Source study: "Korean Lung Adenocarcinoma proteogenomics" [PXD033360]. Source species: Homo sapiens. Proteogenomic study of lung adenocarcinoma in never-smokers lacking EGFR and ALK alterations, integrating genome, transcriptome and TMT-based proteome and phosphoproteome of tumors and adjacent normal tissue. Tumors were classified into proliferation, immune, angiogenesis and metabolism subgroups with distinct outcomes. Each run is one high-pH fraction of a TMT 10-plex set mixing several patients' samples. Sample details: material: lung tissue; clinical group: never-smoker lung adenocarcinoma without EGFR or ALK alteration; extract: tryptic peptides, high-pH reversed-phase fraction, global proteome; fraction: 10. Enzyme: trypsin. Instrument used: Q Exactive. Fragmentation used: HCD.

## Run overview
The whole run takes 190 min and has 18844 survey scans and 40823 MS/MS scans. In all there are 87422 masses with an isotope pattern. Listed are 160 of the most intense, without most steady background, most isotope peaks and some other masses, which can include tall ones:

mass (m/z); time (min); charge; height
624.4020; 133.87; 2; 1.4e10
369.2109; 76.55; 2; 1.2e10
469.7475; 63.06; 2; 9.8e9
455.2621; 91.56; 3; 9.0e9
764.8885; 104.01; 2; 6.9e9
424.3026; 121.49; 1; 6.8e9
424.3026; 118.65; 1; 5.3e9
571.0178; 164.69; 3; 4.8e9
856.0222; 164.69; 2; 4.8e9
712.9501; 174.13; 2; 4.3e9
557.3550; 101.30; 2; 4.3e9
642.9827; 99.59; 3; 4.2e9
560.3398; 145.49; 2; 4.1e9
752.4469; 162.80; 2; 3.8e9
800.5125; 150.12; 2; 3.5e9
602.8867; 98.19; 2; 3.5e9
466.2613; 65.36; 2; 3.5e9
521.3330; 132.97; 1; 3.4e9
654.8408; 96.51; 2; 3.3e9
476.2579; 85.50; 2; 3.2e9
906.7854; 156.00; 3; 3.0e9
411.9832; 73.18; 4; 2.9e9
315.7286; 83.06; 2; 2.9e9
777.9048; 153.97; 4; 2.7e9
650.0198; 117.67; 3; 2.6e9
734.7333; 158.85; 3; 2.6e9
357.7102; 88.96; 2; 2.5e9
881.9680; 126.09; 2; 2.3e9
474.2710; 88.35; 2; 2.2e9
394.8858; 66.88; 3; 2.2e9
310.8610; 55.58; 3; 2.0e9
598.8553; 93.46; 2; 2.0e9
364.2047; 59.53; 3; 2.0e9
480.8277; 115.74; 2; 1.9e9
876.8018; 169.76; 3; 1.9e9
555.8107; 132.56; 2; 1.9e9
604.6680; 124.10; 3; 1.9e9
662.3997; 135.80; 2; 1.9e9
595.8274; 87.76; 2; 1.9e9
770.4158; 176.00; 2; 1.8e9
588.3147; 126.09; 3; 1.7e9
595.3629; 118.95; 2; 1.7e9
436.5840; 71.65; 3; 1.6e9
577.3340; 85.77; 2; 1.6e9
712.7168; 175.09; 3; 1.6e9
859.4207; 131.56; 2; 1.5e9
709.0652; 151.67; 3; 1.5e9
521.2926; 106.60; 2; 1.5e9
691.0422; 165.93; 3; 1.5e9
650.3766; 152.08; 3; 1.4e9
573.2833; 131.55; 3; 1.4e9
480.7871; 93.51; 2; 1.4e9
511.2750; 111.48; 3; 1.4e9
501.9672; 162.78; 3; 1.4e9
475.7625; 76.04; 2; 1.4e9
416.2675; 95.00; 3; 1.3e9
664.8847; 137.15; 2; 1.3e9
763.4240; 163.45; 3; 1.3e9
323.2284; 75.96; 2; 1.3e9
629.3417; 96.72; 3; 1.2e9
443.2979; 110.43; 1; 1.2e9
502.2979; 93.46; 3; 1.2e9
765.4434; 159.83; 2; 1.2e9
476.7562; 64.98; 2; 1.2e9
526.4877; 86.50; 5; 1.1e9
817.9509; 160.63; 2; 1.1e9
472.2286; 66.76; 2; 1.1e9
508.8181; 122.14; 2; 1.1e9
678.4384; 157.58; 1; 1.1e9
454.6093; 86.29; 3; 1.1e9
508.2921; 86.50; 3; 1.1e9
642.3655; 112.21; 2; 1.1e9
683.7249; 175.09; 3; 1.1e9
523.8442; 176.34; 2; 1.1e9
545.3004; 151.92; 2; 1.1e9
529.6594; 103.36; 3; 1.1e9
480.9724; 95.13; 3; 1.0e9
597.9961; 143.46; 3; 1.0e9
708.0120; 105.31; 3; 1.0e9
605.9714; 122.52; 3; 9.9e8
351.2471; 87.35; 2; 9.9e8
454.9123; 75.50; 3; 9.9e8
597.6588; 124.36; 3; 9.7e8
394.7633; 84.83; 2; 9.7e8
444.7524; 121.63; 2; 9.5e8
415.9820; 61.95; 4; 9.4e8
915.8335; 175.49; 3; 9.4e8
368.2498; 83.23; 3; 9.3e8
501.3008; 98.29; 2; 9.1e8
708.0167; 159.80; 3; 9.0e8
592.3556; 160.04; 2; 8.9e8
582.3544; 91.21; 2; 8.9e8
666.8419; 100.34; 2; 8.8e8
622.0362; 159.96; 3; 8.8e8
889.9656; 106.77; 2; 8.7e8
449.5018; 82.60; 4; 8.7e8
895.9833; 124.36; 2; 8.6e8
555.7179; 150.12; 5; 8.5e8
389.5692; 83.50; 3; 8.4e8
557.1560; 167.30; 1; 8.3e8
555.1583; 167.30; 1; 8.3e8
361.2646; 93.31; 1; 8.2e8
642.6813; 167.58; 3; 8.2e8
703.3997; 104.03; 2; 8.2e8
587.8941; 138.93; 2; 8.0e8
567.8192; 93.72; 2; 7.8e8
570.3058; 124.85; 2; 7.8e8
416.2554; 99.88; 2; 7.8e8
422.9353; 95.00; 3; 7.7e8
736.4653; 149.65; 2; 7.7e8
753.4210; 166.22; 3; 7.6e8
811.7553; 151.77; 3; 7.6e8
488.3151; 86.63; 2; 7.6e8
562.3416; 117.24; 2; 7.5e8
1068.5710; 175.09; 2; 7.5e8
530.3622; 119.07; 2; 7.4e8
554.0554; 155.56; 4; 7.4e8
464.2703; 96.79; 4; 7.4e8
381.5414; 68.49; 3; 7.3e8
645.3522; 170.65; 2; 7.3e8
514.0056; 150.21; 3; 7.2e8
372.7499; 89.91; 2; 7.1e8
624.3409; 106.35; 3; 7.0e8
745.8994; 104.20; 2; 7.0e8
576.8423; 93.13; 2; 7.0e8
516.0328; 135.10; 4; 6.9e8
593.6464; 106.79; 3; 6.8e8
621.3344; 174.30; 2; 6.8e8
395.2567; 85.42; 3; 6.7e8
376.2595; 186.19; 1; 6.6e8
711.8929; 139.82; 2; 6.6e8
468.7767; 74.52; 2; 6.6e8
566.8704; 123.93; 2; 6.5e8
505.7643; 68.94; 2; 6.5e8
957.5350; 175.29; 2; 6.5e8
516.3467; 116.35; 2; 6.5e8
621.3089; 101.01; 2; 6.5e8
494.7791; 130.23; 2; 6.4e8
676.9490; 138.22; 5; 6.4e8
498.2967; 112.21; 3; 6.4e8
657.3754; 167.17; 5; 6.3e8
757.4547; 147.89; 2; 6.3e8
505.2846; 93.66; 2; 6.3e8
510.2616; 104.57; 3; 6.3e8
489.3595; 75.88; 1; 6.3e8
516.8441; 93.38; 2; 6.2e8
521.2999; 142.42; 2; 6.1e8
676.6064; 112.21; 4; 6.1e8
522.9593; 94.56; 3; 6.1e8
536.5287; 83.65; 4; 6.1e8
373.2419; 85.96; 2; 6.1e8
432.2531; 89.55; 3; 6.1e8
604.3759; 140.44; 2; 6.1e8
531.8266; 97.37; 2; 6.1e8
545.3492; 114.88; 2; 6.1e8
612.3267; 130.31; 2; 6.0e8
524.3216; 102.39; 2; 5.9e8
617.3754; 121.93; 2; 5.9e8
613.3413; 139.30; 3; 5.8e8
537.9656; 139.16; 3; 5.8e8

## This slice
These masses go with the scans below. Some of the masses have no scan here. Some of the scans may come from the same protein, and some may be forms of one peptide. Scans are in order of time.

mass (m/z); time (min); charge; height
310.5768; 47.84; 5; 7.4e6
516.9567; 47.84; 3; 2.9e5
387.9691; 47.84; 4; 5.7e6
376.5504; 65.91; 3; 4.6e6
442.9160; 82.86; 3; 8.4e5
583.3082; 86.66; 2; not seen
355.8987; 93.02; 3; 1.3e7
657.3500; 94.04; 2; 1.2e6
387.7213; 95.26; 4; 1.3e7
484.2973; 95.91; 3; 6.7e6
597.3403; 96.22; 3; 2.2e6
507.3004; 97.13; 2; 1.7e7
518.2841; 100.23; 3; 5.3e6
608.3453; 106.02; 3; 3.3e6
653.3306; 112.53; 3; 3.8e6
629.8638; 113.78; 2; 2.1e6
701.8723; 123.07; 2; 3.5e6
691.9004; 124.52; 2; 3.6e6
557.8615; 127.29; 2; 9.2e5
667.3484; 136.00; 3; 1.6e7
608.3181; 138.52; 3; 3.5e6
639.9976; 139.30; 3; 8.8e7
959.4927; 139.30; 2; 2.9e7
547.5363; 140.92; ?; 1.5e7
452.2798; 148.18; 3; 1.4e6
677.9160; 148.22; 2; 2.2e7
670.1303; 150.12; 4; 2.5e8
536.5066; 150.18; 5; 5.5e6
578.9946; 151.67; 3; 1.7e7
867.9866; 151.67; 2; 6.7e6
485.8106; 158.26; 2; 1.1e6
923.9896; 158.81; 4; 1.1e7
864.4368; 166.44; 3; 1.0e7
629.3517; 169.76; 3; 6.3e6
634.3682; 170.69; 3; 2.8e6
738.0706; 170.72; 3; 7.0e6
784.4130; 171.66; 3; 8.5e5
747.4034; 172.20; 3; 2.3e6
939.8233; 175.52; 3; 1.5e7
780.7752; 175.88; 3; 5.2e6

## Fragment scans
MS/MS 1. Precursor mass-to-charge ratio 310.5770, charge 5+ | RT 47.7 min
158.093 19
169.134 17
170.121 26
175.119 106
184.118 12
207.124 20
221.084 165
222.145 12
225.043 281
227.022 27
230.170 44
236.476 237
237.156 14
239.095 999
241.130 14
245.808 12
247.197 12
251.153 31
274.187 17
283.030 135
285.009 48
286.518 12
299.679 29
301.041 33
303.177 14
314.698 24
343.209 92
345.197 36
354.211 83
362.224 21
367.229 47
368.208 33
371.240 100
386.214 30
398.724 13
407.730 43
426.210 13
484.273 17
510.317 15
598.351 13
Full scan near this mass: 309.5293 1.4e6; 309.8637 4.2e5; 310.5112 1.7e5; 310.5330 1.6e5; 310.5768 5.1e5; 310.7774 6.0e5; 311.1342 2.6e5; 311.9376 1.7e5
Top candidate: [TMT6plex]-DRPHEGTRPVR
Est. probability: 99%
Ion assignments:
mz,ion
158.093,y1-NH3
175.119,y1
230.170,cleaved tag
245.808,b4^3+
251.153,b2^2+
274.187,y2
299.679,b3^2+
314.698,y5^2+
343.209,y6^2+
345.197,b1
354.211,y3-NH3
368.208,b4^2+
371.240,y3
398.724,y7-H2O^2+
407.730,y7^2+
484.273,b2-NH3
510.317,y4-NH3
598.351,b3

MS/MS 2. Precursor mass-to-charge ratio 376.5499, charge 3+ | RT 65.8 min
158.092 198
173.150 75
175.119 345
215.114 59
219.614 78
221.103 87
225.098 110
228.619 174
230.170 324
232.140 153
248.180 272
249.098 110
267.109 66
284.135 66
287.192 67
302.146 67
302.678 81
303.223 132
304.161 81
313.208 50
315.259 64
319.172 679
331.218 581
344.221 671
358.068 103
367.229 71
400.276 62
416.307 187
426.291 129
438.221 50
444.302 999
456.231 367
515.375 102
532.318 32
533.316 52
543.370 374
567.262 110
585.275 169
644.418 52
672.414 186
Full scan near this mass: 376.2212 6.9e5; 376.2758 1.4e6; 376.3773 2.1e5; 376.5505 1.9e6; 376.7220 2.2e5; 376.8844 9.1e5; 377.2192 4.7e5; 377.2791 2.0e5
Top candidate: [TMT6plex]-TLVEHSGR
Est. probability: 99%
Ion assignments:
mz,ion
158.092,y1-NH3
175.119,y1
215.114,y2-NH3
219.614,y4-H2O^2+
225.098,internal HS
228.619,y4^2+
230.170,cleaved tag
232.140,y2
249.098,internal EH-H2O
267.109,internal EH
284.135,y5-H2O^2+
302.146,y3-NH3
303.223,a1
319.172,y3
331.218,b1
416.307,a2
426.291,b2-H2O
438.221,y4-H2O
444.302,b2
456.231,y4
515.375,a3
543.370,b3
567.262,y5-H2O
585.275,y5
644.418,a4
672.414,b4

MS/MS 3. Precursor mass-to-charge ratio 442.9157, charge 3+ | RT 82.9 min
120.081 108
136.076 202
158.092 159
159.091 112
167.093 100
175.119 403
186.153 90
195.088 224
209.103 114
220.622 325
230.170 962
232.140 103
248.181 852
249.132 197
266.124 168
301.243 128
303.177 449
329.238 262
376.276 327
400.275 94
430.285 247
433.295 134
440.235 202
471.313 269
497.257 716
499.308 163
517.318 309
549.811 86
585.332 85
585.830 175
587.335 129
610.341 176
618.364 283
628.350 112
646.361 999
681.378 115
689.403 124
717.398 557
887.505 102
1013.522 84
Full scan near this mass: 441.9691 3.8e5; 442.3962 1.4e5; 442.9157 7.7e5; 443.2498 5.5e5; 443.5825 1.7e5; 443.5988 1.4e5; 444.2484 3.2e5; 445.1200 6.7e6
Top candidate: [TMT6plex]-VTSEALGHAGR
Est. probability: 99%
Ion assignments:
mz,ion
158.092,y1-NH3
167.093,internal GH-CO
175.119,y1
195.088,internal GH
209.103,internal HA
220.622,y4^2+
230.170,cleaved tag
232.140,y2
249.132,y5^2+
266.124,internal GHA
301.243,a1
303.177,y3
329.238,b1
430.285,b2
440.235,y4
497.257,y5
499.308,b3-H2O
517.318,b3
610.341,y6
618.364,a4
628.350,b4-H2O
646.361,b4
681.378,y7
689.403,a5
717.398,b5
887.505,b7

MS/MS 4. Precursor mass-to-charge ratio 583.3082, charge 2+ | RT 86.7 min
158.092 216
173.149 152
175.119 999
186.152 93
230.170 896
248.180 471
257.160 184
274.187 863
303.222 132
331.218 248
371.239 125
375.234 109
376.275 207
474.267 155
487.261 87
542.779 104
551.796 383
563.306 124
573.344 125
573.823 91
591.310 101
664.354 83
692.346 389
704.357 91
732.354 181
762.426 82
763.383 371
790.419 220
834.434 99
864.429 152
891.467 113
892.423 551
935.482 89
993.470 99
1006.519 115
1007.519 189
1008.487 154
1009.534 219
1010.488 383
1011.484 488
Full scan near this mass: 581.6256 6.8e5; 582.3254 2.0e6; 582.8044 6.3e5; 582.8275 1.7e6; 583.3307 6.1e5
Top candidate: [TMT6plex]-TMTEAEVR
Est. probability: 99%
Ion assignments:
mz,ion
158.092,y1-NH3
175.119,y1
230.170,cleaved tag
257.160,y2-NH3
274.187,y2
303.222,a1
331.218,b1
474.267,y4
563.306,b3
664.354,a4
692.346,b4
704.357,y6
763.383,b5
864.429,a6
892.423,b6

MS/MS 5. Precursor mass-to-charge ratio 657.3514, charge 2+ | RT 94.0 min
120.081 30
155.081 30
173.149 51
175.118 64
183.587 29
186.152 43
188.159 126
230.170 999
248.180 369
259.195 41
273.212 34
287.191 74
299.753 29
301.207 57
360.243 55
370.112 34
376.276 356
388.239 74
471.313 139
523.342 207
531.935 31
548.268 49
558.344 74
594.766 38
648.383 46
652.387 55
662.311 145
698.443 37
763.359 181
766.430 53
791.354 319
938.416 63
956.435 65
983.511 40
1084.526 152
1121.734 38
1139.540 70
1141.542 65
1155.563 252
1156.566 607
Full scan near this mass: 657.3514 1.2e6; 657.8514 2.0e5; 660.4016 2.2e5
Top candidate: [TMT6plex]-GTC[Carbamidomethyl]NEFK[TMT6plex]
Est. probability: 99%
Ion assignments:
mz,ion
120.081,imm F
230.170,cleaved tag
259.195,a1
287.191,b1
360.243,a2
376.276,y1
388.239,b2
523.342,y2
548.268,b3
652.387,y3
662.311,b4
763.359,a5
766.430,y4
791.354,b5
938.416,b6

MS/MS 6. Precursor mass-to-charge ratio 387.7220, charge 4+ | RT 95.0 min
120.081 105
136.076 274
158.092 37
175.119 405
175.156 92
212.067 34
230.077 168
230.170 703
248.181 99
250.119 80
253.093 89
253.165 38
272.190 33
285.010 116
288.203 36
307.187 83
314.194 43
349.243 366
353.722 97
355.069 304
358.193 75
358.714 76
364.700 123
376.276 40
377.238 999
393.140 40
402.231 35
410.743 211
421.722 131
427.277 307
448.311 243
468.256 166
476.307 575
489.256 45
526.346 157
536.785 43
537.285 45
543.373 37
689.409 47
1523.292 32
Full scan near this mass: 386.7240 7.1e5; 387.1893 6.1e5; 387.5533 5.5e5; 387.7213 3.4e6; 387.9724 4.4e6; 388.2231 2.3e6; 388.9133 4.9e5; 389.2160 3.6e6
Top candidate: [TMT6plex]-FVHDNYVIRR
Est. probability: 99%
Ion assignments:
mz,ion
120.081,imm F
136.076,imm Y
158.092,y1-NH3
175.119,y1
230.077,internal DN
230.170,cleaved tag
253.093,internal HD
272.190,y4^2+
307.187,b3^2+
314.194,y2-NH3
349.243,a1
353.722,y5^2+
358.193,y8^3+
364.700,b4^2+
377.238,b1
393.140,internal DNY
402.231,y6-NH3^2+
410.743,y6^2+
421.722,b5^2+
427.277,y3-NH3
448.311,a2
468.256,y7^2+
476.307,b2
526.346,y4-NH3
536.785,y8^2+
537.285,y8^2+ isotope
543.373,y4
689.409,y5-NH3

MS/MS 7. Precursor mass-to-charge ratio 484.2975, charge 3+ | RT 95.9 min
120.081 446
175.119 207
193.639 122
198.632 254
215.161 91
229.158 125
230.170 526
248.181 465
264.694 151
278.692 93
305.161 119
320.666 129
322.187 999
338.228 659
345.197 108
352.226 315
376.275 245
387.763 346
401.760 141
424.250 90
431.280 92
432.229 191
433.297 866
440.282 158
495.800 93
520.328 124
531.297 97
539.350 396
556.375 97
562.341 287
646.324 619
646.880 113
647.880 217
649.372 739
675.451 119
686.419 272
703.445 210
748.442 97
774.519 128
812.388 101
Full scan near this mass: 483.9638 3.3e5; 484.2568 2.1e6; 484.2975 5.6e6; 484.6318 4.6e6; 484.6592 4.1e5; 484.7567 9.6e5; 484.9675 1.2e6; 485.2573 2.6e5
Top candidate: [TMT6plex]-RAVFVSEGK[TMT6plex]
Est. probability: 99%
Ion assignments:
mz,ion
120.081,imm F
193.639,b1^2+
229.158,b2^2+
230.170,cleaved tag
278.692,b3^2+
352.226,b4^2+
376.275,y1
401.760,b5^2+
433.297,y2
440.282,b2-NH3
539.350,b3-NH3
556.375,b3
562.341,y3
649.372,y4
675.451,a4
686.419,b4-NH3
703.445,b4
748.442,y5

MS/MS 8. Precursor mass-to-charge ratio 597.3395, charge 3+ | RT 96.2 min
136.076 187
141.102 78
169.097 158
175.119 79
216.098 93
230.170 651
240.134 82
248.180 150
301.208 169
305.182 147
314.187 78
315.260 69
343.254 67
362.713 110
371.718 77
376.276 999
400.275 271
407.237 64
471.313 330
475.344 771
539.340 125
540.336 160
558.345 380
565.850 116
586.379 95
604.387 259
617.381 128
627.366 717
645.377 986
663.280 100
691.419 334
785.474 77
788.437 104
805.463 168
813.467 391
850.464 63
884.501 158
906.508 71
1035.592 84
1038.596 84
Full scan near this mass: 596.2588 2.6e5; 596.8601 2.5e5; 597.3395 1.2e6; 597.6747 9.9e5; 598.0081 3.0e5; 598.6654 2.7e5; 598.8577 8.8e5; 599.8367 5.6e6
Top candidate: [TMT6plex]-AVASSPAATNSEVK[TMT6plex]
Est. probability: 99%
Ion assignments:
mz,ion
141.102,internal PA-CO
169.097,internal PA
216.098,internal TN
230.170,cleaved tag
240.134,internal PAA
301.208,b1
376.276,y1
400.275,b2
471.313,b3
475.344,y2
540.336,b4-H2O
558.345,b4
586.379,y3-H2O
604.387,y3
617.381,a5
627.366,b5-H2O
645.377,b5
691.419,y4
785.474,a7
788.437,y5-NH3
805.463,y5
813.467,b7
884.501,b8
906.508,y6

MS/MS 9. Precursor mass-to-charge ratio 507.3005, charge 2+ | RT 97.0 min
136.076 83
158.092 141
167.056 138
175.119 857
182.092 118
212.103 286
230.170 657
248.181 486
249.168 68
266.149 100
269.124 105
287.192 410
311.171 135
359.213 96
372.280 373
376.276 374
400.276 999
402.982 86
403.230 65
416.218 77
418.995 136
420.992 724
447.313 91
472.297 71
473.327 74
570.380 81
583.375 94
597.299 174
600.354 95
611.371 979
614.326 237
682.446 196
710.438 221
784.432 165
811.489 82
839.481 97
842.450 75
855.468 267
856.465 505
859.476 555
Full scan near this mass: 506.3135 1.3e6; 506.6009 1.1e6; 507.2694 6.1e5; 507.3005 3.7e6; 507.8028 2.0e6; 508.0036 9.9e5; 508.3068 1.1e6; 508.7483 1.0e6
Top candidate: not identified

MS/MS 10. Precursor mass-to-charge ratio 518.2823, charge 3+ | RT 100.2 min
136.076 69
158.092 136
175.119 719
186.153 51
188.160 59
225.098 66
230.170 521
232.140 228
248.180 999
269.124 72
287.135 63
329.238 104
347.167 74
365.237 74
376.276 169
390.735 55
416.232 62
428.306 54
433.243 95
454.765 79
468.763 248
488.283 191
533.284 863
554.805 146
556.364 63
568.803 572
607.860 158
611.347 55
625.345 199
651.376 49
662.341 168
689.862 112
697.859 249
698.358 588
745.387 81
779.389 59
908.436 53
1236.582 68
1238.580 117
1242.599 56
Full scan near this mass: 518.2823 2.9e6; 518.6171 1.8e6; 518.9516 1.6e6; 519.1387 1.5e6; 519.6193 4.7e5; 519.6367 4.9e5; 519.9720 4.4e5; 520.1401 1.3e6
Top candidate: [TMT6plex]-TSC[Trioxidation]IVRQALER
Est. probability: 35%
Other contenders: something else (confidence 65%)
Ion assignments:
mz,ion
158.092,y1-NH3
175.119,y1
230.170,cleaved tag
287.135,y2-NH3
488.283,y4
533.284,b7^2+
568.803,b8^2+
625.345,b9^2+
689.862,b10^2+

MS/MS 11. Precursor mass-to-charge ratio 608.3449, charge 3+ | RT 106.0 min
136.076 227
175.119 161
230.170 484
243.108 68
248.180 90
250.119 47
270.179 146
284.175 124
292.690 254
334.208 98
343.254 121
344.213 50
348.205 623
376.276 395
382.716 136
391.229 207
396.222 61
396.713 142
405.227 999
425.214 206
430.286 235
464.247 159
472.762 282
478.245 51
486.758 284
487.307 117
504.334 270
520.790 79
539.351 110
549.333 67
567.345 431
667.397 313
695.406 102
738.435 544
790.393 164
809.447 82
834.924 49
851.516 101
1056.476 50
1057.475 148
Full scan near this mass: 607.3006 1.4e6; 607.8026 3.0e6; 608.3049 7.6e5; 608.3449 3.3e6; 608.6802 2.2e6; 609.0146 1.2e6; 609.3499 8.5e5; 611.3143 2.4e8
Top candidate: [TMT6plex]-ISHQNYIAYQK[TMT6plex]
Est. probability: 99%
Ion assignments:
mz,ion
136.076,imm Y
230.170,cleaved tag
243.108,internal QN
284.175,b3^2+
343.254,b1
348.205,b4^2+
376.276,y1
396.222,b5-H2O^2+
396.713,b5-NH3^2+
405.227,b5^2+
430.286,b2
478.245,b6-NH3^2+
486.758,b6^2+
487.307,y2-NH3
504.334,y2
539.351,a3
549.333,b3-H2O
567.345,b3
667.397,y3
695.406,b4
738.435,y4
809.447,b5
851.516,y5

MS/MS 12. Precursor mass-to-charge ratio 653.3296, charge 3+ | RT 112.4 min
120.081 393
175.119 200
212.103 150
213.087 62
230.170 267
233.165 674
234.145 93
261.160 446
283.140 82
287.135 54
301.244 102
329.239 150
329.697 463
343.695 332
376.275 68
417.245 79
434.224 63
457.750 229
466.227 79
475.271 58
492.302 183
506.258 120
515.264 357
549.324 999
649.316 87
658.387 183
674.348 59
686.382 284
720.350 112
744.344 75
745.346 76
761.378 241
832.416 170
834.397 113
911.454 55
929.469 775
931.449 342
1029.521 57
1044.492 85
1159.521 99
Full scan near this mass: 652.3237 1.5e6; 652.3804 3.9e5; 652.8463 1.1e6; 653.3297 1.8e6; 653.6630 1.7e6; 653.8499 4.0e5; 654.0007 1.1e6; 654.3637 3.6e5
Top candidate: [TMT6plex]-VYGHLDDPASQEIER
Est. probability: 99%
Ion assignments:
mz,ion
175.119,y1
213.087,internal DP
230.170,cleaved tag
287.135,y2-NH3
301.244,a1
329.239,b1
343.695,b4^2+
417.245,y3
457.750,b6^2+
492.302,b2
506.258,b7-H2O^2+
515.264,b7^2+
549.324,b3
658.387,a4
674.348,y5
686.382,b4
761.378,y6
832.416,y7
911.454,y8-H2O
929.469,y8
1029.521,b7
1044.492,y9
1159.521,y10

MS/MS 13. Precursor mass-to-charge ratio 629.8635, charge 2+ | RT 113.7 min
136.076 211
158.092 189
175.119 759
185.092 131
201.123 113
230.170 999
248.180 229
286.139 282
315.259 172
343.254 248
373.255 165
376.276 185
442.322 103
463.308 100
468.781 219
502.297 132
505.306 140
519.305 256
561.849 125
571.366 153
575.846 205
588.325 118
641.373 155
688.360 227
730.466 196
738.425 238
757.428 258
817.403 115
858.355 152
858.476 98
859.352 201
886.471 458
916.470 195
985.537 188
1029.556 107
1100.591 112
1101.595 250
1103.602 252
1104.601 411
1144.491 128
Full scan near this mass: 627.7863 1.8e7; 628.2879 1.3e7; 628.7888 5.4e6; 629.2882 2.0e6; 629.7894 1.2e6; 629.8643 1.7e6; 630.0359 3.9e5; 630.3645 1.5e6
Top candidate: [TMT6plex]-LVEGEEVVR
Est. probability: 99%
Ion assignments:
mz,ion
158.092,y1-NH3
175.119,y1
230.170,cleaved tag
286.139,internal VEG
315.259,a1
343.254,b1
373.255,y3
442.322,b2
502.297,y4
571.366,b3
688.360,y6
757.428,b5
817.403,y7
858.476,a6
886.471,b6
916.470,y8
985.537,b7

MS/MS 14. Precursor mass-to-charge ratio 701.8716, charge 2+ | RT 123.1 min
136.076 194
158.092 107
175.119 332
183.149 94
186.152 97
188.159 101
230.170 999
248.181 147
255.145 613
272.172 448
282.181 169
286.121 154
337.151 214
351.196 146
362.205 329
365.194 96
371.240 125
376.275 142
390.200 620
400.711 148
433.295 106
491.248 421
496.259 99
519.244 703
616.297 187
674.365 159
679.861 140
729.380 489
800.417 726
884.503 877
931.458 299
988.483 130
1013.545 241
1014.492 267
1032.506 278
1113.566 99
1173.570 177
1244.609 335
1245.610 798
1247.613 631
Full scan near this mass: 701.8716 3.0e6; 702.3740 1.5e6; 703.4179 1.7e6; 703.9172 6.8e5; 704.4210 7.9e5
Top candidate: [TMT6plex]-C[Carbamidomethyl]EPIAMTVPR
Est. probability: 99%
Ion assignments:
mz,ion
158.092,y1-NH3
175.119,y1
230.170,cleaved tag
255.145,y2-NH3
272.172,y2
282.181,internal PIA
362.205,a1
371.240,y3
390.200,b1
491.248,a2
519.244,b2
616.297,b3
674.365,y6
729.380,b4
800.417,b5
884.503,y8
931.458,b6
1013.545,y9
1014.492,b7-H2O
1032.506,b7
1113.566,b8-H2O

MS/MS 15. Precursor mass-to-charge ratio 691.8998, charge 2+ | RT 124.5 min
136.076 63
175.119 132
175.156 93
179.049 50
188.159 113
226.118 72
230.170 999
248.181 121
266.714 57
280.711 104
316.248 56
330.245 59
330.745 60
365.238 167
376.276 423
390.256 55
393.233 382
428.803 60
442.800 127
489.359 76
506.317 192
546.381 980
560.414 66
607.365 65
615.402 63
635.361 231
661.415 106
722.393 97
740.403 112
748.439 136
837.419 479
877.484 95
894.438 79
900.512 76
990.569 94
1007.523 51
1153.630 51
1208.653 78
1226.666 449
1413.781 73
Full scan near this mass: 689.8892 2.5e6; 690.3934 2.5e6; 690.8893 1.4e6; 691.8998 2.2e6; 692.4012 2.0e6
Top candidate: [TMT6plex]-YLESN[Deamidated]GIK[TMT6plex]
Est. probability: 99%
Ion assignments:
mz,ion
136.076,imm Y
230.170,cleaved tag
365.238,a1
376.276,y1
393.233,b1
489.359,y2
506.317,b2
546.381,y3
607.365,a3
635.361,b3
722.393,b4
748.439,y5
837.419,b5
877.484,y6
894.438,b6
990.569,y7
1007.523,b7

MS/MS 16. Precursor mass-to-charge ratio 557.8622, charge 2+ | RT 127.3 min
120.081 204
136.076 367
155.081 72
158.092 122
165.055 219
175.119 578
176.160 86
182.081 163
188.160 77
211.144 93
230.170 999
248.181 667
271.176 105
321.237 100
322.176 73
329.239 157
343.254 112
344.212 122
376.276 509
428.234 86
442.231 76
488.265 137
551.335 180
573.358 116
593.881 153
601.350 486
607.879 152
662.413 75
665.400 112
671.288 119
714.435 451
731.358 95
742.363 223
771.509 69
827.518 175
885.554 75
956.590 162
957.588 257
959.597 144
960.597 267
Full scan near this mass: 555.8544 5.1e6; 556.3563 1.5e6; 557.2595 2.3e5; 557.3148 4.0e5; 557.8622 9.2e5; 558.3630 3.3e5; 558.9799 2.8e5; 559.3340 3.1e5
Top candidate: [TMT6plex]-NSGIIILR
Est. probability: 99%
Ion assignments:
mz,ion
158.092,y1-NH3
175.119,y1
230.170,cleaved tag
271.176,y2-NH3
344.212,b1
488.265,b3
573.358,a4
601.350,b4
714.435,b5
771.509,y7
827.518,b6

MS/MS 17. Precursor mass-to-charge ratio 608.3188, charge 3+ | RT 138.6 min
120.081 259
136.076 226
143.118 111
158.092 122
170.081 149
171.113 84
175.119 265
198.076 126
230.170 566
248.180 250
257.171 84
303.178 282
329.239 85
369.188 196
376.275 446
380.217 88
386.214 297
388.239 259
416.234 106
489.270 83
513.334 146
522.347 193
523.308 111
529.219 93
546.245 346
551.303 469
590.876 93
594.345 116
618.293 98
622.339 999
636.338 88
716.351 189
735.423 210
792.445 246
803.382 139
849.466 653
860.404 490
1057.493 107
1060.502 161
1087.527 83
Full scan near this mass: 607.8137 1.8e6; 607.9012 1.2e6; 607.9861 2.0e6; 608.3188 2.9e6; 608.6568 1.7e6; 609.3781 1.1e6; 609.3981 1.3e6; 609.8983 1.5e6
Top candidate: [TMT6plex]-SAYALGGLGSGIC[Carbamidomethyl]PNR at M+1
Est. probability: 99%
Ion assignments:
mz,ion
136.076,imm Y
143.118,internal LG-CO
158.092,y1-NH3
171.113,internal LG
175.119,y1
230.170,cleaved tag
369.188,y3-NH3
386.214,y3
388.239,b2
523.308,a3
529.219,y4-NH3
546.245,y4
551.303,b3
594.345,a4
622.339,b4
716.351,y6
735.423,b5
792.445,b6
803.382,y7
849.466,b7
860.404,y8
1087.527,y11

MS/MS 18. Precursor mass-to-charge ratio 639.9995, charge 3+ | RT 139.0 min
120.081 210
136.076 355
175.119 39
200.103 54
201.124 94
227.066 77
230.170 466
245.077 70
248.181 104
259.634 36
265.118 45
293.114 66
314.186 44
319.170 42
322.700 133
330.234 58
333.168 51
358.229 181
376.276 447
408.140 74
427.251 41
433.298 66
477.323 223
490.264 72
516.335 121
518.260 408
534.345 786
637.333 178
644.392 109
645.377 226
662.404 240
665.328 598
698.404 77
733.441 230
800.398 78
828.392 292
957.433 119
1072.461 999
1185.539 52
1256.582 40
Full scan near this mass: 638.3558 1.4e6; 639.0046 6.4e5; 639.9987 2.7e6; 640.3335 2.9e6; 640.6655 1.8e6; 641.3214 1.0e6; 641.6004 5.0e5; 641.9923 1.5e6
Top candidate: [TMT6plex]-QC[Carbamidomethyl]FYEDIAQGTK[TMT6plex]
Est. probability: 99%
Ion assignments:
mz,ion
120.081,imm F
136.076,imm Y
200.103,internal AQ
227.066,internal ED-H2O
230.170,cleaved tag
245.077,internal ED
265.118,internal YE-CO
293.114,internal YE
322.700,y4-H2O^2+
330.234,a1
358.229,b1
376.276,y1
408.140,internal YED
477.323,y2
490.264,a2
516.335,y3-H2O
518.260,b2
534.345,y3
637.333,a3
644.392,y4-H2O
645.377,y4-NH3
662.404,y4
665.328,b3
733.441,y5
800.398,a4
828.392,b4
957.433,b5
1072.461,b6
1185.539,b7
1256.582,b8

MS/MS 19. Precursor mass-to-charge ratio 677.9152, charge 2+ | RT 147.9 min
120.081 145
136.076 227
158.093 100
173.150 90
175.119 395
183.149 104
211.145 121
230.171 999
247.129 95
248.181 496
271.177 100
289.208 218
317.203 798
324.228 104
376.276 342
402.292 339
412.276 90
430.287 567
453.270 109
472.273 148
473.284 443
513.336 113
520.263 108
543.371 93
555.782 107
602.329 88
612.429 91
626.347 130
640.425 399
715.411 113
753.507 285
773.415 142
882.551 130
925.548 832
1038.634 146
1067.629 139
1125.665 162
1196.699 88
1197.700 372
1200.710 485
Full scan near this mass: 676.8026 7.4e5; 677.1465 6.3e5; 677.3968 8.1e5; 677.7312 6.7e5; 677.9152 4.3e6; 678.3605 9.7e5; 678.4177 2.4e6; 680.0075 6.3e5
Top candidate: [TMT6plex]-SLPLLEGQIR
Est. probability: 99%
Ion assignments:
mz,ion
158.093,y1-NH3
175.119,y1
183.149,internal LP-CO
211.145,internal LP
230.171,cleaved tag
271.177,y2-NH3
289.208,a1
317.203,b1
324.228,internal LPL
402.292,a2
412.276,b2-H2O
430.287,b2
453.270,internal PLLE
473.284,y4
602.329,y5
612.429,a4
640.425,b4
715.411,y6
753.507,b5
882.551,b6
925.548,y8
1038.634,y9
1067.629,b8

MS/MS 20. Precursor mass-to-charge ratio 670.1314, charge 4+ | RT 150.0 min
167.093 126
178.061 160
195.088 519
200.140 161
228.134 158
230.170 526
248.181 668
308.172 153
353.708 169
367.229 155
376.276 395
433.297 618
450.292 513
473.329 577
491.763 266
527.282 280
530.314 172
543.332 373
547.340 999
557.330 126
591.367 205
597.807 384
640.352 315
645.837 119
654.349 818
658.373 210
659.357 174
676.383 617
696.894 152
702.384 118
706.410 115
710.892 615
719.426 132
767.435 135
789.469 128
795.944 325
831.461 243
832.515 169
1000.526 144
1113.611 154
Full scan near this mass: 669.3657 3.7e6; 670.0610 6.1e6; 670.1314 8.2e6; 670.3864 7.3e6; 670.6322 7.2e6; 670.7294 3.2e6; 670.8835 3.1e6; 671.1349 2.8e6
Top candidate: [TMT6plex]-GHLDNISNNLLIGAINIENGK[TMT6plex]
Est. probability: 99%
Ion assignments:
mz,ion
200.140,internal NI-CO
228.134,internal NI
230.170,cleaved tag
376.276,y1
433.297,y2
530.314,y3-NH3
547.340,y3
597.807,b9^2+
645.837,b10-NH3^2+
654.349,b10^2+
658.373,y4-H2O
659.357,y4-NH3
676.383,y4
702.384,b11-NH3^2+
710.892,b11^2+
767.435,b12^2+
789.469,y5
795.944,b13^2+
831.461,b14^2+

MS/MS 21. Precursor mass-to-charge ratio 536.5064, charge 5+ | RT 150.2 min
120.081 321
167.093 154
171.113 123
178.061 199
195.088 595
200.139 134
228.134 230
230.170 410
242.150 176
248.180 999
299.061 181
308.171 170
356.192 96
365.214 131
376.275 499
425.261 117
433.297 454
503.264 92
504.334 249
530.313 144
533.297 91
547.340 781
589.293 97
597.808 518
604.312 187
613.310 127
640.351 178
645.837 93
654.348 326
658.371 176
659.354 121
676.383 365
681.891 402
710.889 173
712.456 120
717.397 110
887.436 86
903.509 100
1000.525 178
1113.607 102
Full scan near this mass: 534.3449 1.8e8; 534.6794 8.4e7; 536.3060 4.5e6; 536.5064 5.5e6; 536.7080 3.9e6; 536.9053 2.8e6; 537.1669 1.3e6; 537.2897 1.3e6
Top candidate: [TMT6plex]-GHLDNISNNLLIGAINIENGK[TMT6plex] at M+1
Est. probability: 90%
Ion assignments:
mz,ion
230.170,cleaved tag
242.150,internal IGA
356.192,internal GAIN
376.275,y1
433.297,y2
530.313,y3-NH3
547.340,y3
589.293,b9-NH3^2+
597.808,b9^2+
645.837,b10-NH3^2+
654.348,b10^2+
658.371,y4-H2O
659.354,y4-NH3
676.383,y4
710.889,b11^2+
903.509,y6

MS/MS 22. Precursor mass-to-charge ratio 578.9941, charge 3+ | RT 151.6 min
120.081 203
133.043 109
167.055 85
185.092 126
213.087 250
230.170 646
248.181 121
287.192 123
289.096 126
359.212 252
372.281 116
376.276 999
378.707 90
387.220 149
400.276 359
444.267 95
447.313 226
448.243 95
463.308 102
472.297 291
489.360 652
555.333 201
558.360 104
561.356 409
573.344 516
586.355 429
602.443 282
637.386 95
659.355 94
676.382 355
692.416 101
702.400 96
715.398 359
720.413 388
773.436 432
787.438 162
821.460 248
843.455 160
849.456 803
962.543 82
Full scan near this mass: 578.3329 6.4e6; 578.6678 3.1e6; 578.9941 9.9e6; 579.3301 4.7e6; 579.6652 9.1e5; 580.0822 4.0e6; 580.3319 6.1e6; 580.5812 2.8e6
Top candidate: [TMT6plex]-EITFELPDNAK[TMT6plex]
Est. probability: 95%
Other contenders: [TMT6plex]-ELTFELPDNAK[TMT6plex] (confidence 5%)
Ion assignments, assuming the first:
mz,ion
120.081,imm F
185.092,internal PD-CO
213.087,internal PD
230.170,cleaved tag
359.212,b1
376.276,y1
378.707,y5-NH3^2+
387.220,y5^2+
447.313,y2
472.297,b2
555.333,b3-H2O
561.356,y3
573.344,b3
659.355,y4-NH3
676.382,y4
692.416,a4
702.400,b4-H2O
720.413,b4
773.436,y5
821.460,a5
849.456,b5
962.543,b6

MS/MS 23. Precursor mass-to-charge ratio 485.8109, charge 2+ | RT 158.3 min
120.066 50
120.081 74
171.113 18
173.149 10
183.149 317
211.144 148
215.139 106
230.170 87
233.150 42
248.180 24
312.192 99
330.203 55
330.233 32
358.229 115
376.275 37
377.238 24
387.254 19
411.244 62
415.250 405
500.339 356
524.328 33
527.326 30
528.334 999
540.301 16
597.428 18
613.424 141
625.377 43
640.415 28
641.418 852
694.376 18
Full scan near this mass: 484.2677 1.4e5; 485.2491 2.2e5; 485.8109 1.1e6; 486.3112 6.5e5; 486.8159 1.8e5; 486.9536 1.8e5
Top candidate: [TMT6plex]-QGLLPLT
Est. probability: 99%
Ion assignments:
mz,ion
120.066,y1
171.113,internal GL
183.149,internal LP-CO
211.144,internal LP
215.139,y2-H2O
230.170,cleaved tag
233.150,y2
312.192,y3-H2O
330.203,y3
330.233,a1
358.229,b1
387.254,a2
415.250,b2
500.339,a3
528.334,b3
613.424,a4
641.418,b4

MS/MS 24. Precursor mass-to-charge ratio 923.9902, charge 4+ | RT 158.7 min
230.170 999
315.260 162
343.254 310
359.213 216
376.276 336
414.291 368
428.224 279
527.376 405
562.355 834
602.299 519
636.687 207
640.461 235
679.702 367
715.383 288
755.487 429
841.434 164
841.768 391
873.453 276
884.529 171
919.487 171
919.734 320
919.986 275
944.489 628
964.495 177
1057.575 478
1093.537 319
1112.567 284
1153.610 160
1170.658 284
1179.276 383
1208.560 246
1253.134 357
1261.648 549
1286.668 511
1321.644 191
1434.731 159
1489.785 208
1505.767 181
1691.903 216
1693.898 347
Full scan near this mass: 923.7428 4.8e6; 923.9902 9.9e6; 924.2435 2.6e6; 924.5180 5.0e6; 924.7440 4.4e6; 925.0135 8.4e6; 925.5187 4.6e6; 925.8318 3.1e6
Top candidate: [TMT6plex]-ENEITGALLPC[Carbamidomethyl]LDESRFENLGVSSLGERK[TMT6plex] at M+1
Est. probability: 90%
Ion assignments:
mz,ion
230.170,cleaved tag
359.213,b1
376.276,y1
602.299,b3
636.687,y15^3+
679.702,y16^3+
715.383,b4
841.434,y20^3+
841.768,y20^3+ isotope
873.453,b6
919.487,prec-NH3^4+
919.734,prec-NH3^4+ isotope
919.986,prec-NH3^4+ 2nd isotope
944.489,b7
1057.575,b8
1170.658,b9
1253.134,y20-NH3^2+
1261.648,y20^2+

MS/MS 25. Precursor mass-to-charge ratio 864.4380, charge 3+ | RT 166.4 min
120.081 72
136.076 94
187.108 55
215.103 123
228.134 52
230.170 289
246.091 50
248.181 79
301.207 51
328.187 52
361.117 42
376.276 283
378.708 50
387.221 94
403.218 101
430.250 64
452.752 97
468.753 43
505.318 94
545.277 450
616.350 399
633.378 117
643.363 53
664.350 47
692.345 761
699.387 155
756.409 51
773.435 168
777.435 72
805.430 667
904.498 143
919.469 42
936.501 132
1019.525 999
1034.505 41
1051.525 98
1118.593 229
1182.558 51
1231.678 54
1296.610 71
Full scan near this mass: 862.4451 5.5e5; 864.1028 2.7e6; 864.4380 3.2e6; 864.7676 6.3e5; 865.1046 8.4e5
Top candidate: [TMT6plex]-AEDFIVDVINMDYGM[Oxidation]QEK[TMT6plex]
Est. probability: 55%
Other contenders: [TMT6plex]-AEDFIVDVINM[Oxidation]DYGMQEK[TMT6plex] (confidence 35%)
Ion assignments, assuming the first:
mz,ion
120.081,imm F
136.076,imm Y
187.108,internal VD-CO
215.103,internal VD
228.134,internal IN
230.170,cleaved tag
246.091,internal NM
301.207,b1
328.187,internal IVD
361.117,internal NMD
376.276,y1
430.250,b2
505.318,y2
545.277,b3
616.350,y3-NH3
633.378,y3
664.350,a4
692.345,b4
773.435,y5-CH4SO
777.435,a5
805.430,b5
904.498,b6
936.501,y6-CH4SO
1019.525,b7
1051.525,y7-CH4SO
1118.593,b8
1231.678,b9
1296.610,y9-CH4SO

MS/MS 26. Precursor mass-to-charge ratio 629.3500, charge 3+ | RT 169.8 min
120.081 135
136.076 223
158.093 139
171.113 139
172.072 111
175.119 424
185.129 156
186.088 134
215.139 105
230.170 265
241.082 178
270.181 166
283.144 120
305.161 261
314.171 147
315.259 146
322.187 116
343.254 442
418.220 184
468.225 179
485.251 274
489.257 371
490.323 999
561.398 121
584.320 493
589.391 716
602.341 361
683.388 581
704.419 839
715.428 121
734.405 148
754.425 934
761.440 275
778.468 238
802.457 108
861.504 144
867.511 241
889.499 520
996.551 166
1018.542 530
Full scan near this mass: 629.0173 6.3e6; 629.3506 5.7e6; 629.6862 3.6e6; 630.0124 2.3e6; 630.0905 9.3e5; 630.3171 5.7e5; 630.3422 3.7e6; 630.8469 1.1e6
Top candidate: [TMT6plex]-LFVDGQEIAVVYFR at M+1
Est. probability: 99%
Ion assignments:
mz,ion
120.081,imm F
136.076,imm Y
158.093,y1-NH3
171.113,internal AV
175.119,y1
185.129,internal IA
186.088,internal GQ
230.170,cleaved tag
270.181,internal AVV
305.161,y2-NH3
314.171,internal EIA
315.259,a1
322.187,y2
343.254,b1
468.225,y3-NH3
485.251,y3
490.323,b2
561.398,a3
584.320,y4
589.391,b3
683.388,y5
704.419,b4
754.425,y6
761.440,b5
861.504,a6
867.511,y7
889.499,b6
996.551,y8
1018.542,b7

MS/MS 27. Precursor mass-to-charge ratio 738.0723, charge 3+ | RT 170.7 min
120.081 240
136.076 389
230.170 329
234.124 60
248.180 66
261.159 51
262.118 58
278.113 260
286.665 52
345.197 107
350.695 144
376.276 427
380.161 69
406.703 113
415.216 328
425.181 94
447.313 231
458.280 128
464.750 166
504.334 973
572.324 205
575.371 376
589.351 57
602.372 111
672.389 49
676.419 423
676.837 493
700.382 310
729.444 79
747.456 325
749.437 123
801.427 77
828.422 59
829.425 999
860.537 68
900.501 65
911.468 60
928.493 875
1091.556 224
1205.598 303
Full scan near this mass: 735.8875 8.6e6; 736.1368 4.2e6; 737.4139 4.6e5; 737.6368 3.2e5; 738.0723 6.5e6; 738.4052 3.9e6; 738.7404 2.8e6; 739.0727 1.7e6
Top candidate: [TMT6plex]-DINQEVYNFLATAGAK[TMT6plex]
Est. probability: 99%
Ion assignments:
mz,ion
120.081,imm F
136.076,imm Y
230.170,cleaved tag
234.124,internal NF-CO
261.159,internal FL
262.118,internal NF
278.113,internal YN
345.197,b1
376.276,y1
425.181,internal YNF
447.313,y2
458.280,b2
504.334,y3
572.324,b3
575.371,y4
672.389,a4
676.419,y5
700.382,b4
729.444,y6-H2O
747.456,y6
801.427,a5
829.425,b5
860.537,y7
900.501,a6
911.468,b6-NH3
928.493,b6
1091.556,b7
1205.598,b8

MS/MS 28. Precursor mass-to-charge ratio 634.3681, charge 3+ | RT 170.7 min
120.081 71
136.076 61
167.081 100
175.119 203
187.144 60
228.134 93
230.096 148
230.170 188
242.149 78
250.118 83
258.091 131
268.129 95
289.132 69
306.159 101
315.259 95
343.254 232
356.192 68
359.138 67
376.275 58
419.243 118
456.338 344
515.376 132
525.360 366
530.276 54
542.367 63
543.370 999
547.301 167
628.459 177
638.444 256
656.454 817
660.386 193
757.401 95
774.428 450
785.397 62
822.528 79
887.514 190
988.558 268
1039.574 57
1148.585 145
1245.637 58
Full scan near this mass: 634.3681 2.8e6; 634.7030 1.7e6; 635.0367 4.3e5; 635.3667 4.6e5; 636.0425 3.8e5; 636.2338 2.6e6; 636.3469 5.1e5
Top candidate: [TMT6plex]-LLSLPC[Carbamidomethyl]TLNLQLMR
Est. probability: 99%
Ion assignments:
mz,ion
175.119,y1
228.134,internal LN
230.096,internal PC[Carbamidomethyl]-CO
230.170,cleaved tag
242.149,internal LQ
258.091,internal PC[Carbamidomethyl]
289.132,y2-NH3
306.159,y2
315.259,a1
343.254,b1
356.192,internal NLQ
359.138,internal PC[Carbamidomethyl]T
419.243,y3
456.338,b2
515.376,a3
525.360,b3-H2O
530.276,y4-NH3
543.370,b3
547.301,y4
628.459,a4
638.444,b4-H2O
656.454,b4
660.386,y5
757.401,y6-NH3
774.428,y6
887.514,y7
988.558,y8
1148.585,y9
1245.637,y10

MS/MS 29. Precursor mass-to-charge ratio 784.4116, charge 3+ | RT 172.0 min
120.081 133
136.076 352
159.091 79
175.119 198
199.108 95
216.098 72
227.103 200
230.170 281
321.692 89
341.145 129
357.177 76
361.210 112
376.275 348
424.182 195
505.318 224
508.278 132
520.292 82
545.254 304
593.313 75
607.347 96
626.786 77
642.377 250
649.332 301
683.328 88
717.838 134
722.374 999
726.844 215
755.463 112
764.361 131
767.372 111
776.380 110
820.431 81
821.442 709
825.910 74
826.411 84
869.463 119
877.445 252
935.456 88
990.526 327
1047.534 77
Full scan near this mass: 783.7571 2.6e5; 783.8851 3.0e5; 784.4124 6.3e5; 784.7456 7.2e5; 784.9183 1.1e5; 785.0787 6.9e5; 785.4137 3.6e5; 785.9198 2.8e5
Top candidate: [TMT6plex]-MFVDVPENTVILDEMTLR
Est. probability: 99%
Ion assignments:
mz,ion
120.081,imm F
175.119,y1
199.108,internal PE-CO
216.098,internal NT
227.103,internal PE
230.170,cleaved tag
341.145,internal PEN
361.210,b1
508.278,b2
520.292,y4
607.347,b3
649.332,y5
722.374,b4
764.361,y6
821.442,b5
877.445,y7
990.526,y8
1047.534,b7

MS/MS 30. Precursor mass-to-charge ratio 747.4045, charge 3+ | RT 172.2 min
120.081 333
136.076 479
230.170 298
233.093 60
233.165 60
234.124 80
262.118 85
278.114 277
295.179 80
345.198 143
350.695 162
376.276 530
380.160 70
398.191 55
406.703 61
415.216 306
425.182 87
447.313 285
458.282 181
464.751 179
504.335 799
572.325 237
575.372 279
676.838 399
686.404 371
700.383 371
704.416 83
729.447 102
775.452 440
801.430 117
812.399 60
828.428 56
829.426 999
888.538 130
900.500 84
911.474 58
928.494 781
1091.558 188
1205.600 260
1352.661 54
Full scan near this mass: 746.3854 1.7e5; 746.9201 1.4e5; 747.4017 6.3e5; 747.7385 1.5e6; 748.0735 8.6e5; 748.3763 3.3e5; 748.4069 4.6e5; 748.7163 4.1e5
Compared with scan 27, this peptide measures about 28.00 Da heavier. Recurring here: scan 27's b5, b6, b7, b8, y1, y2, y3 and y4. Moved by the same mass: that scan's y5 to 704.416, y6 to 775.452, y7 to 888.538.
Top candidate: [TMT6plex]-DINQEVYNFLAT[Formyl]AGAK[TMT6plex]
Est. probability: 90%
Ion assignments:
mz,ion
120.081,imm F
136.076,imm Y
230.170,cleaved tag
234.124,internal NF-CO
262.118,internal NF
278.114,internal YN
345.198,b1
376.276,y1
425.182,internal YNF
447.313,y2
458.282,b2
504.335,y3
572.325,b3
575.372,y4
686.404,y5-H2O
700.383,b4
704.416,y5
775.452,y6
801.430,a5
812.399,b5-NH3
829.426,b5
888.538,y7
900.500,a6
911.474,b6-NH3
928.494,b6
1091.558,b7
1205.600,b8
1352.661,b9

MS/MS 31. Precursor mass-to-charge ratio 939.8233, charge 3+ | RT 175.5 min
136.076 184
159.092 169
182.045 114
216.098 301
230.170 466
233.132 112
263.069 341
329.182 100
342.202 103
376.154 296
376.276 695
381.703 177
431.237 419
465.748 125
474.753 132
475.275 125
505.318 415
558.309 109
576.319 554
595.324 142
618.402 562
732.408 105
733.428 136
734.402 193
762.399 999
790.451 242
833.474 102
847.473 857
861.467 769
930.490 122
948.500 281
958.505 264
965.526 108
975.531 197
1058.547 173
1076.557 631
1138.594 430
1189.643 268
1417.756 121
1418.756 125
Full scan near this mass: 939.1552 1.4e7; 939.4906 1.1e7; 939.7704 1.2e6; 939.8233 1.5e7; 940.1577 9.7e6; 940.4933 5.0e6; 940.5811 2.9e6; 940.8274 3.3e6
Top candidate: [TMT6plex]-SGTTWVSQILDM[Oxidation]IYQGGDLEK[TMT6plex] at M+2
Est. probability: 99%
Ion assignments:
mz,ion
136.076,imm Y
159.092,imm W
216.098,internal SQ
230.170,cleaved tag
263.069,internal DM[Oxidation]
329.182,internal SQI
342.202,internal ILD
376.154,internal LDM[Oxidation]
376.276,y1
475.275,b3
505.318,y2
558.309,b4-H2O
576.319,b4
618.402,y3
733.428,y4
734.402,a5
762.399,b5
790.451,y5
833.474,a6
847.473,y6
861.467,b6
930.490,b7-H2O
948.500,b7
958.505,y7-NH3
975.531,y7
1058.547,b8-H2O
1076.557,b8
1138.594,y8
1189.643,b9
1417.756,b11
1418.756,b11 isotope

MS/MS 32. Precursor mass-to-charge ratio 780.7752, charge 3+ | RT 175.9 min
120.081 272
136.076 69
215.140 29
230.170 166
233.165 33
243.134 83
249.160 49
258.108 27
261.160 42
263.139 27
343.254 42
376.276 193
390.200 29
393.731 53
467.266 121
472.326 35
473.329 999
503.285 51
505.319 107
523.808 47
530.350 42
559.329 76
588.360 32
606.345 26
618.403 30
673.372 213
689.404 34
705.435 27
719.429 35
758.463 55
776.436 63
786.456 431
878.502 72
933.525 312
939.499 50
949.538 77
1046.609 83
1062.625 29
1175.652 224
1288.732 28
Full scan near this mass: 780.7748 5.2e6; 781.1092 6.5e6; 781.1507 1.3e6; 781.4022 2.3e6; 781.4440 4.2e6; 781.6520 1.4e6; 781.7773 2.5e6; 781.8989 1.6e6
Top candidate: [TMT6plex]-LTDNIFLEILYSTDPK[TMT6plex]
Est. probability: 99%
Ion assignments:
mz,ion
120.081,imm F
136.076,imm Y
215.140,internal LE-CO
230.170,cleaved tag
233.165,internal IF-CO
243.134,internal LE
261.160,internal IF
343.254,b1
376.276,y1
390.200,internal FLE
473.329,y2
503.285,internal IFLE
559.329,b3
588.360,y3
673.372,b4
689.404,y4
758.463,a5
776.436,y5
786.456,b5
933.525,b6
939.499,y6
1046.609,b7
1175.652,b8
1288.732,b9

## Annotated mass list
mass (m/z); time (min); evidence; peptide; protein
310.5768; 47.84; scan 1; [TMT6plex]-DRPHEGTRPVR; CORO1A
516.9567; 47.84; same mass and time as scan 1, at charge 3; [TMT6plex]-DRPHEGTRPVR; CORO1A
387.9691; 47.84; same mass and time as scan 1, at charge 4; [TMT6plex]-DRPHEGTRPVR; CORO1A
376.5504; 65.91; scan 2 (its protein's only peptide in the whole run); [TMT6plex]-TLVEHSGR; BTRC (or a close relative) (rests on one peptide)
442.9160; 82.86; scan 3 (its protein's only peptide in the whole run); [TMT6plex]-VTSEALGHAGR; CRPPA (rests on one peptide)
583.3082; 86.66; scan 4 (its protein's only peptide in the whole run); [TMT6plex]-TMTEAEVR; NME9 (rests on one peptide)
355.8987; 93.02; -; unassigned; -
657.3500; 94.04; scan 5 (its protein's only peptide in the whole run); [TMT6plex]-GTC[Carbamidomethyl]NEFK[TMT6plex]; CTSZ (rests on one peptide)
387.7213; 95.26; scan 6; [TMT6plex]-FVHDNYVIRR; CPS1
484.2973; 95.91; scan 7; [TMT6plex]-RAVFVSEGK[TMT6plex]; CORO1A
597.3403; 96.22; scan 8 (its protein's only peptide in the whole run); [TMT6plex]-AVASSPAATNSEVK[TMT6plex]; CAMSAP3 (rests on one peptide)
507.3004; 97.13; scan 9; unassigned; -
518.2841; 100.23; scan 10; [TMT6plex]-TSC[Trioxidation]IVRQALER (only a guess); ANKRD50, if the peptide is right
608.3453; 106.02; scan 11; [TMT6plex]-ISHQNYIAYQK[TMT6plex]; USP48
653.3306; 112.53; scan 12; [TMT6plex]-VYGHLDDPASQEIER; ACO2
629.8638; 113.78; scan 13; [TMT6plex]-LVEGEEVVR; MX2
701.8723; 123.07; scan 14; [TMT6plex]-C[Carbamidomethyl]EPIAMTVPR; CORO1A
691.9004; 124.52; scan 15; [TMT6plex]-YLESN[Deamidated]GIK[TMT6plex]; CPS1
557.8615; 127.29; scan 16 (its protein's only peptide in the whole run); [TMT6plex]-NSGIIILR; CPNE2 (rests on one peptide)
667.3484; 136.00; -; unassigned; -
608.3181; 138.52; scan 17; [TMT6plex]-SAYALGGLGSGIC[Carbamidomethyl]PNR at M+1; CPS1
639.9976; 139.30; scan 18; [TMT6plex]-QC[Carbamidomethyl]FYEDIAQGTK[TMT6plex]; TMED7 (or a close relative)
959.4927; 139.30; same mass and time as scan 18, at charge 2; [TMT6plex]-QC[Carbamidomethyl]FYEDIAQGTK[TMT6plex]; TMED7 (or a close relative)
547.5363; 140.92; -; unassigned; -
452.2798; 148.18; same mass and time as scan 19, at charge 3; [TMT6plex]-SLPLLEGQIR; MX2
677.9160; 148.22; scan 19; [TMT6plex]-SLPLLEGQIR; MX2
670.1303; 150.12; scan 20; [TMT6plex]-GHLDNISNNLLIGAINIENGK[TMT6plex]; ACO2
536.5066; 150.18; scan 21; [TMT6plex]-GHLDNISNNLLIGAINIENGK[TMT6plex] at M+1; ACO2
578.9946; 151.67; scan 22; [TMT6plex]-EITFELPDNAK[TMT6plex]; TMED7 (or a close relative)
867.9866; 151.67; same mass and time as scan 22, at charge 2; [TMT6plex]-EITFELPDNAK[TMT6plex]; TMED7 (or a close relative)
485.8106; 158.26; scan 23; [TMT6plex]-QGLLPLT; ACO2 (or a close relative)
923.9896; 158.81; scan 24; [TMT6plex]-ENEITGALLPC[Carbamidomethyl]LDESRFENLGVSSLGERK[TMT6plex] at M+1; SAMHD1
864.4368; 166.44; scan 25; [TMT6plex]-AEDFIVDVINMDYGM[Oxidation]QEK[TMT6plex] (site uncertain); SAMHD1
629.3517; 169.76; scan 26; [TMT6plex]-LFVDGQEIAVVYFR at M+1; GSS
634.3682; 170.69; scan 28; [TMT6plex]-LLSLPC[Carbamidomethyl]TLNLQLMR; USP48
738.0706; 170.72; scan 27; [TMT6plex]-DINQEVYNFLATAGAK[TMT6plex]; ACO2
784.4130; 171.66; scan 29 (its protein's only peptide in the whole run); [TMT6plex]-MFVDVPENTVILDEMTLR; CCSER2 (rests on one peptide)
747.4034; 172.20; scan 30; [TMT6plex]-DINQEVYNFLAT[Formyl]AGAK[TMT6plex]; ACO2
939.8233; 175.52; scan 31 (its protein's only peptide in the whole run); [TMT6plex]-SGTTWVSQILDM[Oxidation]IYQGGDLEK[TMT6plex] at M+2; SULT1A1 (or a close relative) (rests on one peptide)
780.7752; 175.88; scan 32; [TMT6plex]-LTDNIFLEILYSTDPK[TMT6plex]; SAMHD1

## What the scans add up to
- Scans 1, 7 and 14: 3 peptides of Coronin-1A (CORO1A, P31146). These scans cover residues 215-233 and 345-354 of its 461 residues.
- Scans 6, 15 and 17: 3 peptides of Carbamoyl-phosphate synthase [ammonia], mitochondrial (CPS1, P31327). These scans cover residues 120-127, 588-603 and 1445-1454 of its 1500 residues.
- Scans 11 and 28: 2 peptides of Ubiquitin carboxyl-terminal hydrolase 48 (USP48, Q86UV5). These scans cover residues 285-298 and 919-929 of its 1035 residues.
- Scans 12, 20, 21, 23, 27 and 30: 4 peptides of Aconitate hydratase, mitochondrial (ACO2, Q99798). These scans cover residues 70-84, 145-160, 608-628 and 702-708 of its 780 residues. 1 of the peptides could also come from a close relative.
- Scans 13 and 19: 2 peptides of Interferon-induced GTP-binding protein Mx2 (MX2, P20592). These scans cover residues 385-394 and 436-444 of its 715 residues.
- Scans 18 and 22: 2 peptides of Transmembrane emp24 domain-containing protein 7 (TMED7, Q9Y3B3). These scans cover residues 36-58 of its 224 residues. Each could also come from a close relative.
- Scans 24, 25 and 32: 3 peptides of Deoxynucleoside triphosphate triphosphohydrolase SAMHD1 (SAMHD1, Q9Y3Z3). These scans cover residues 70-98, 422-437 and 495-512 of its 626 residues.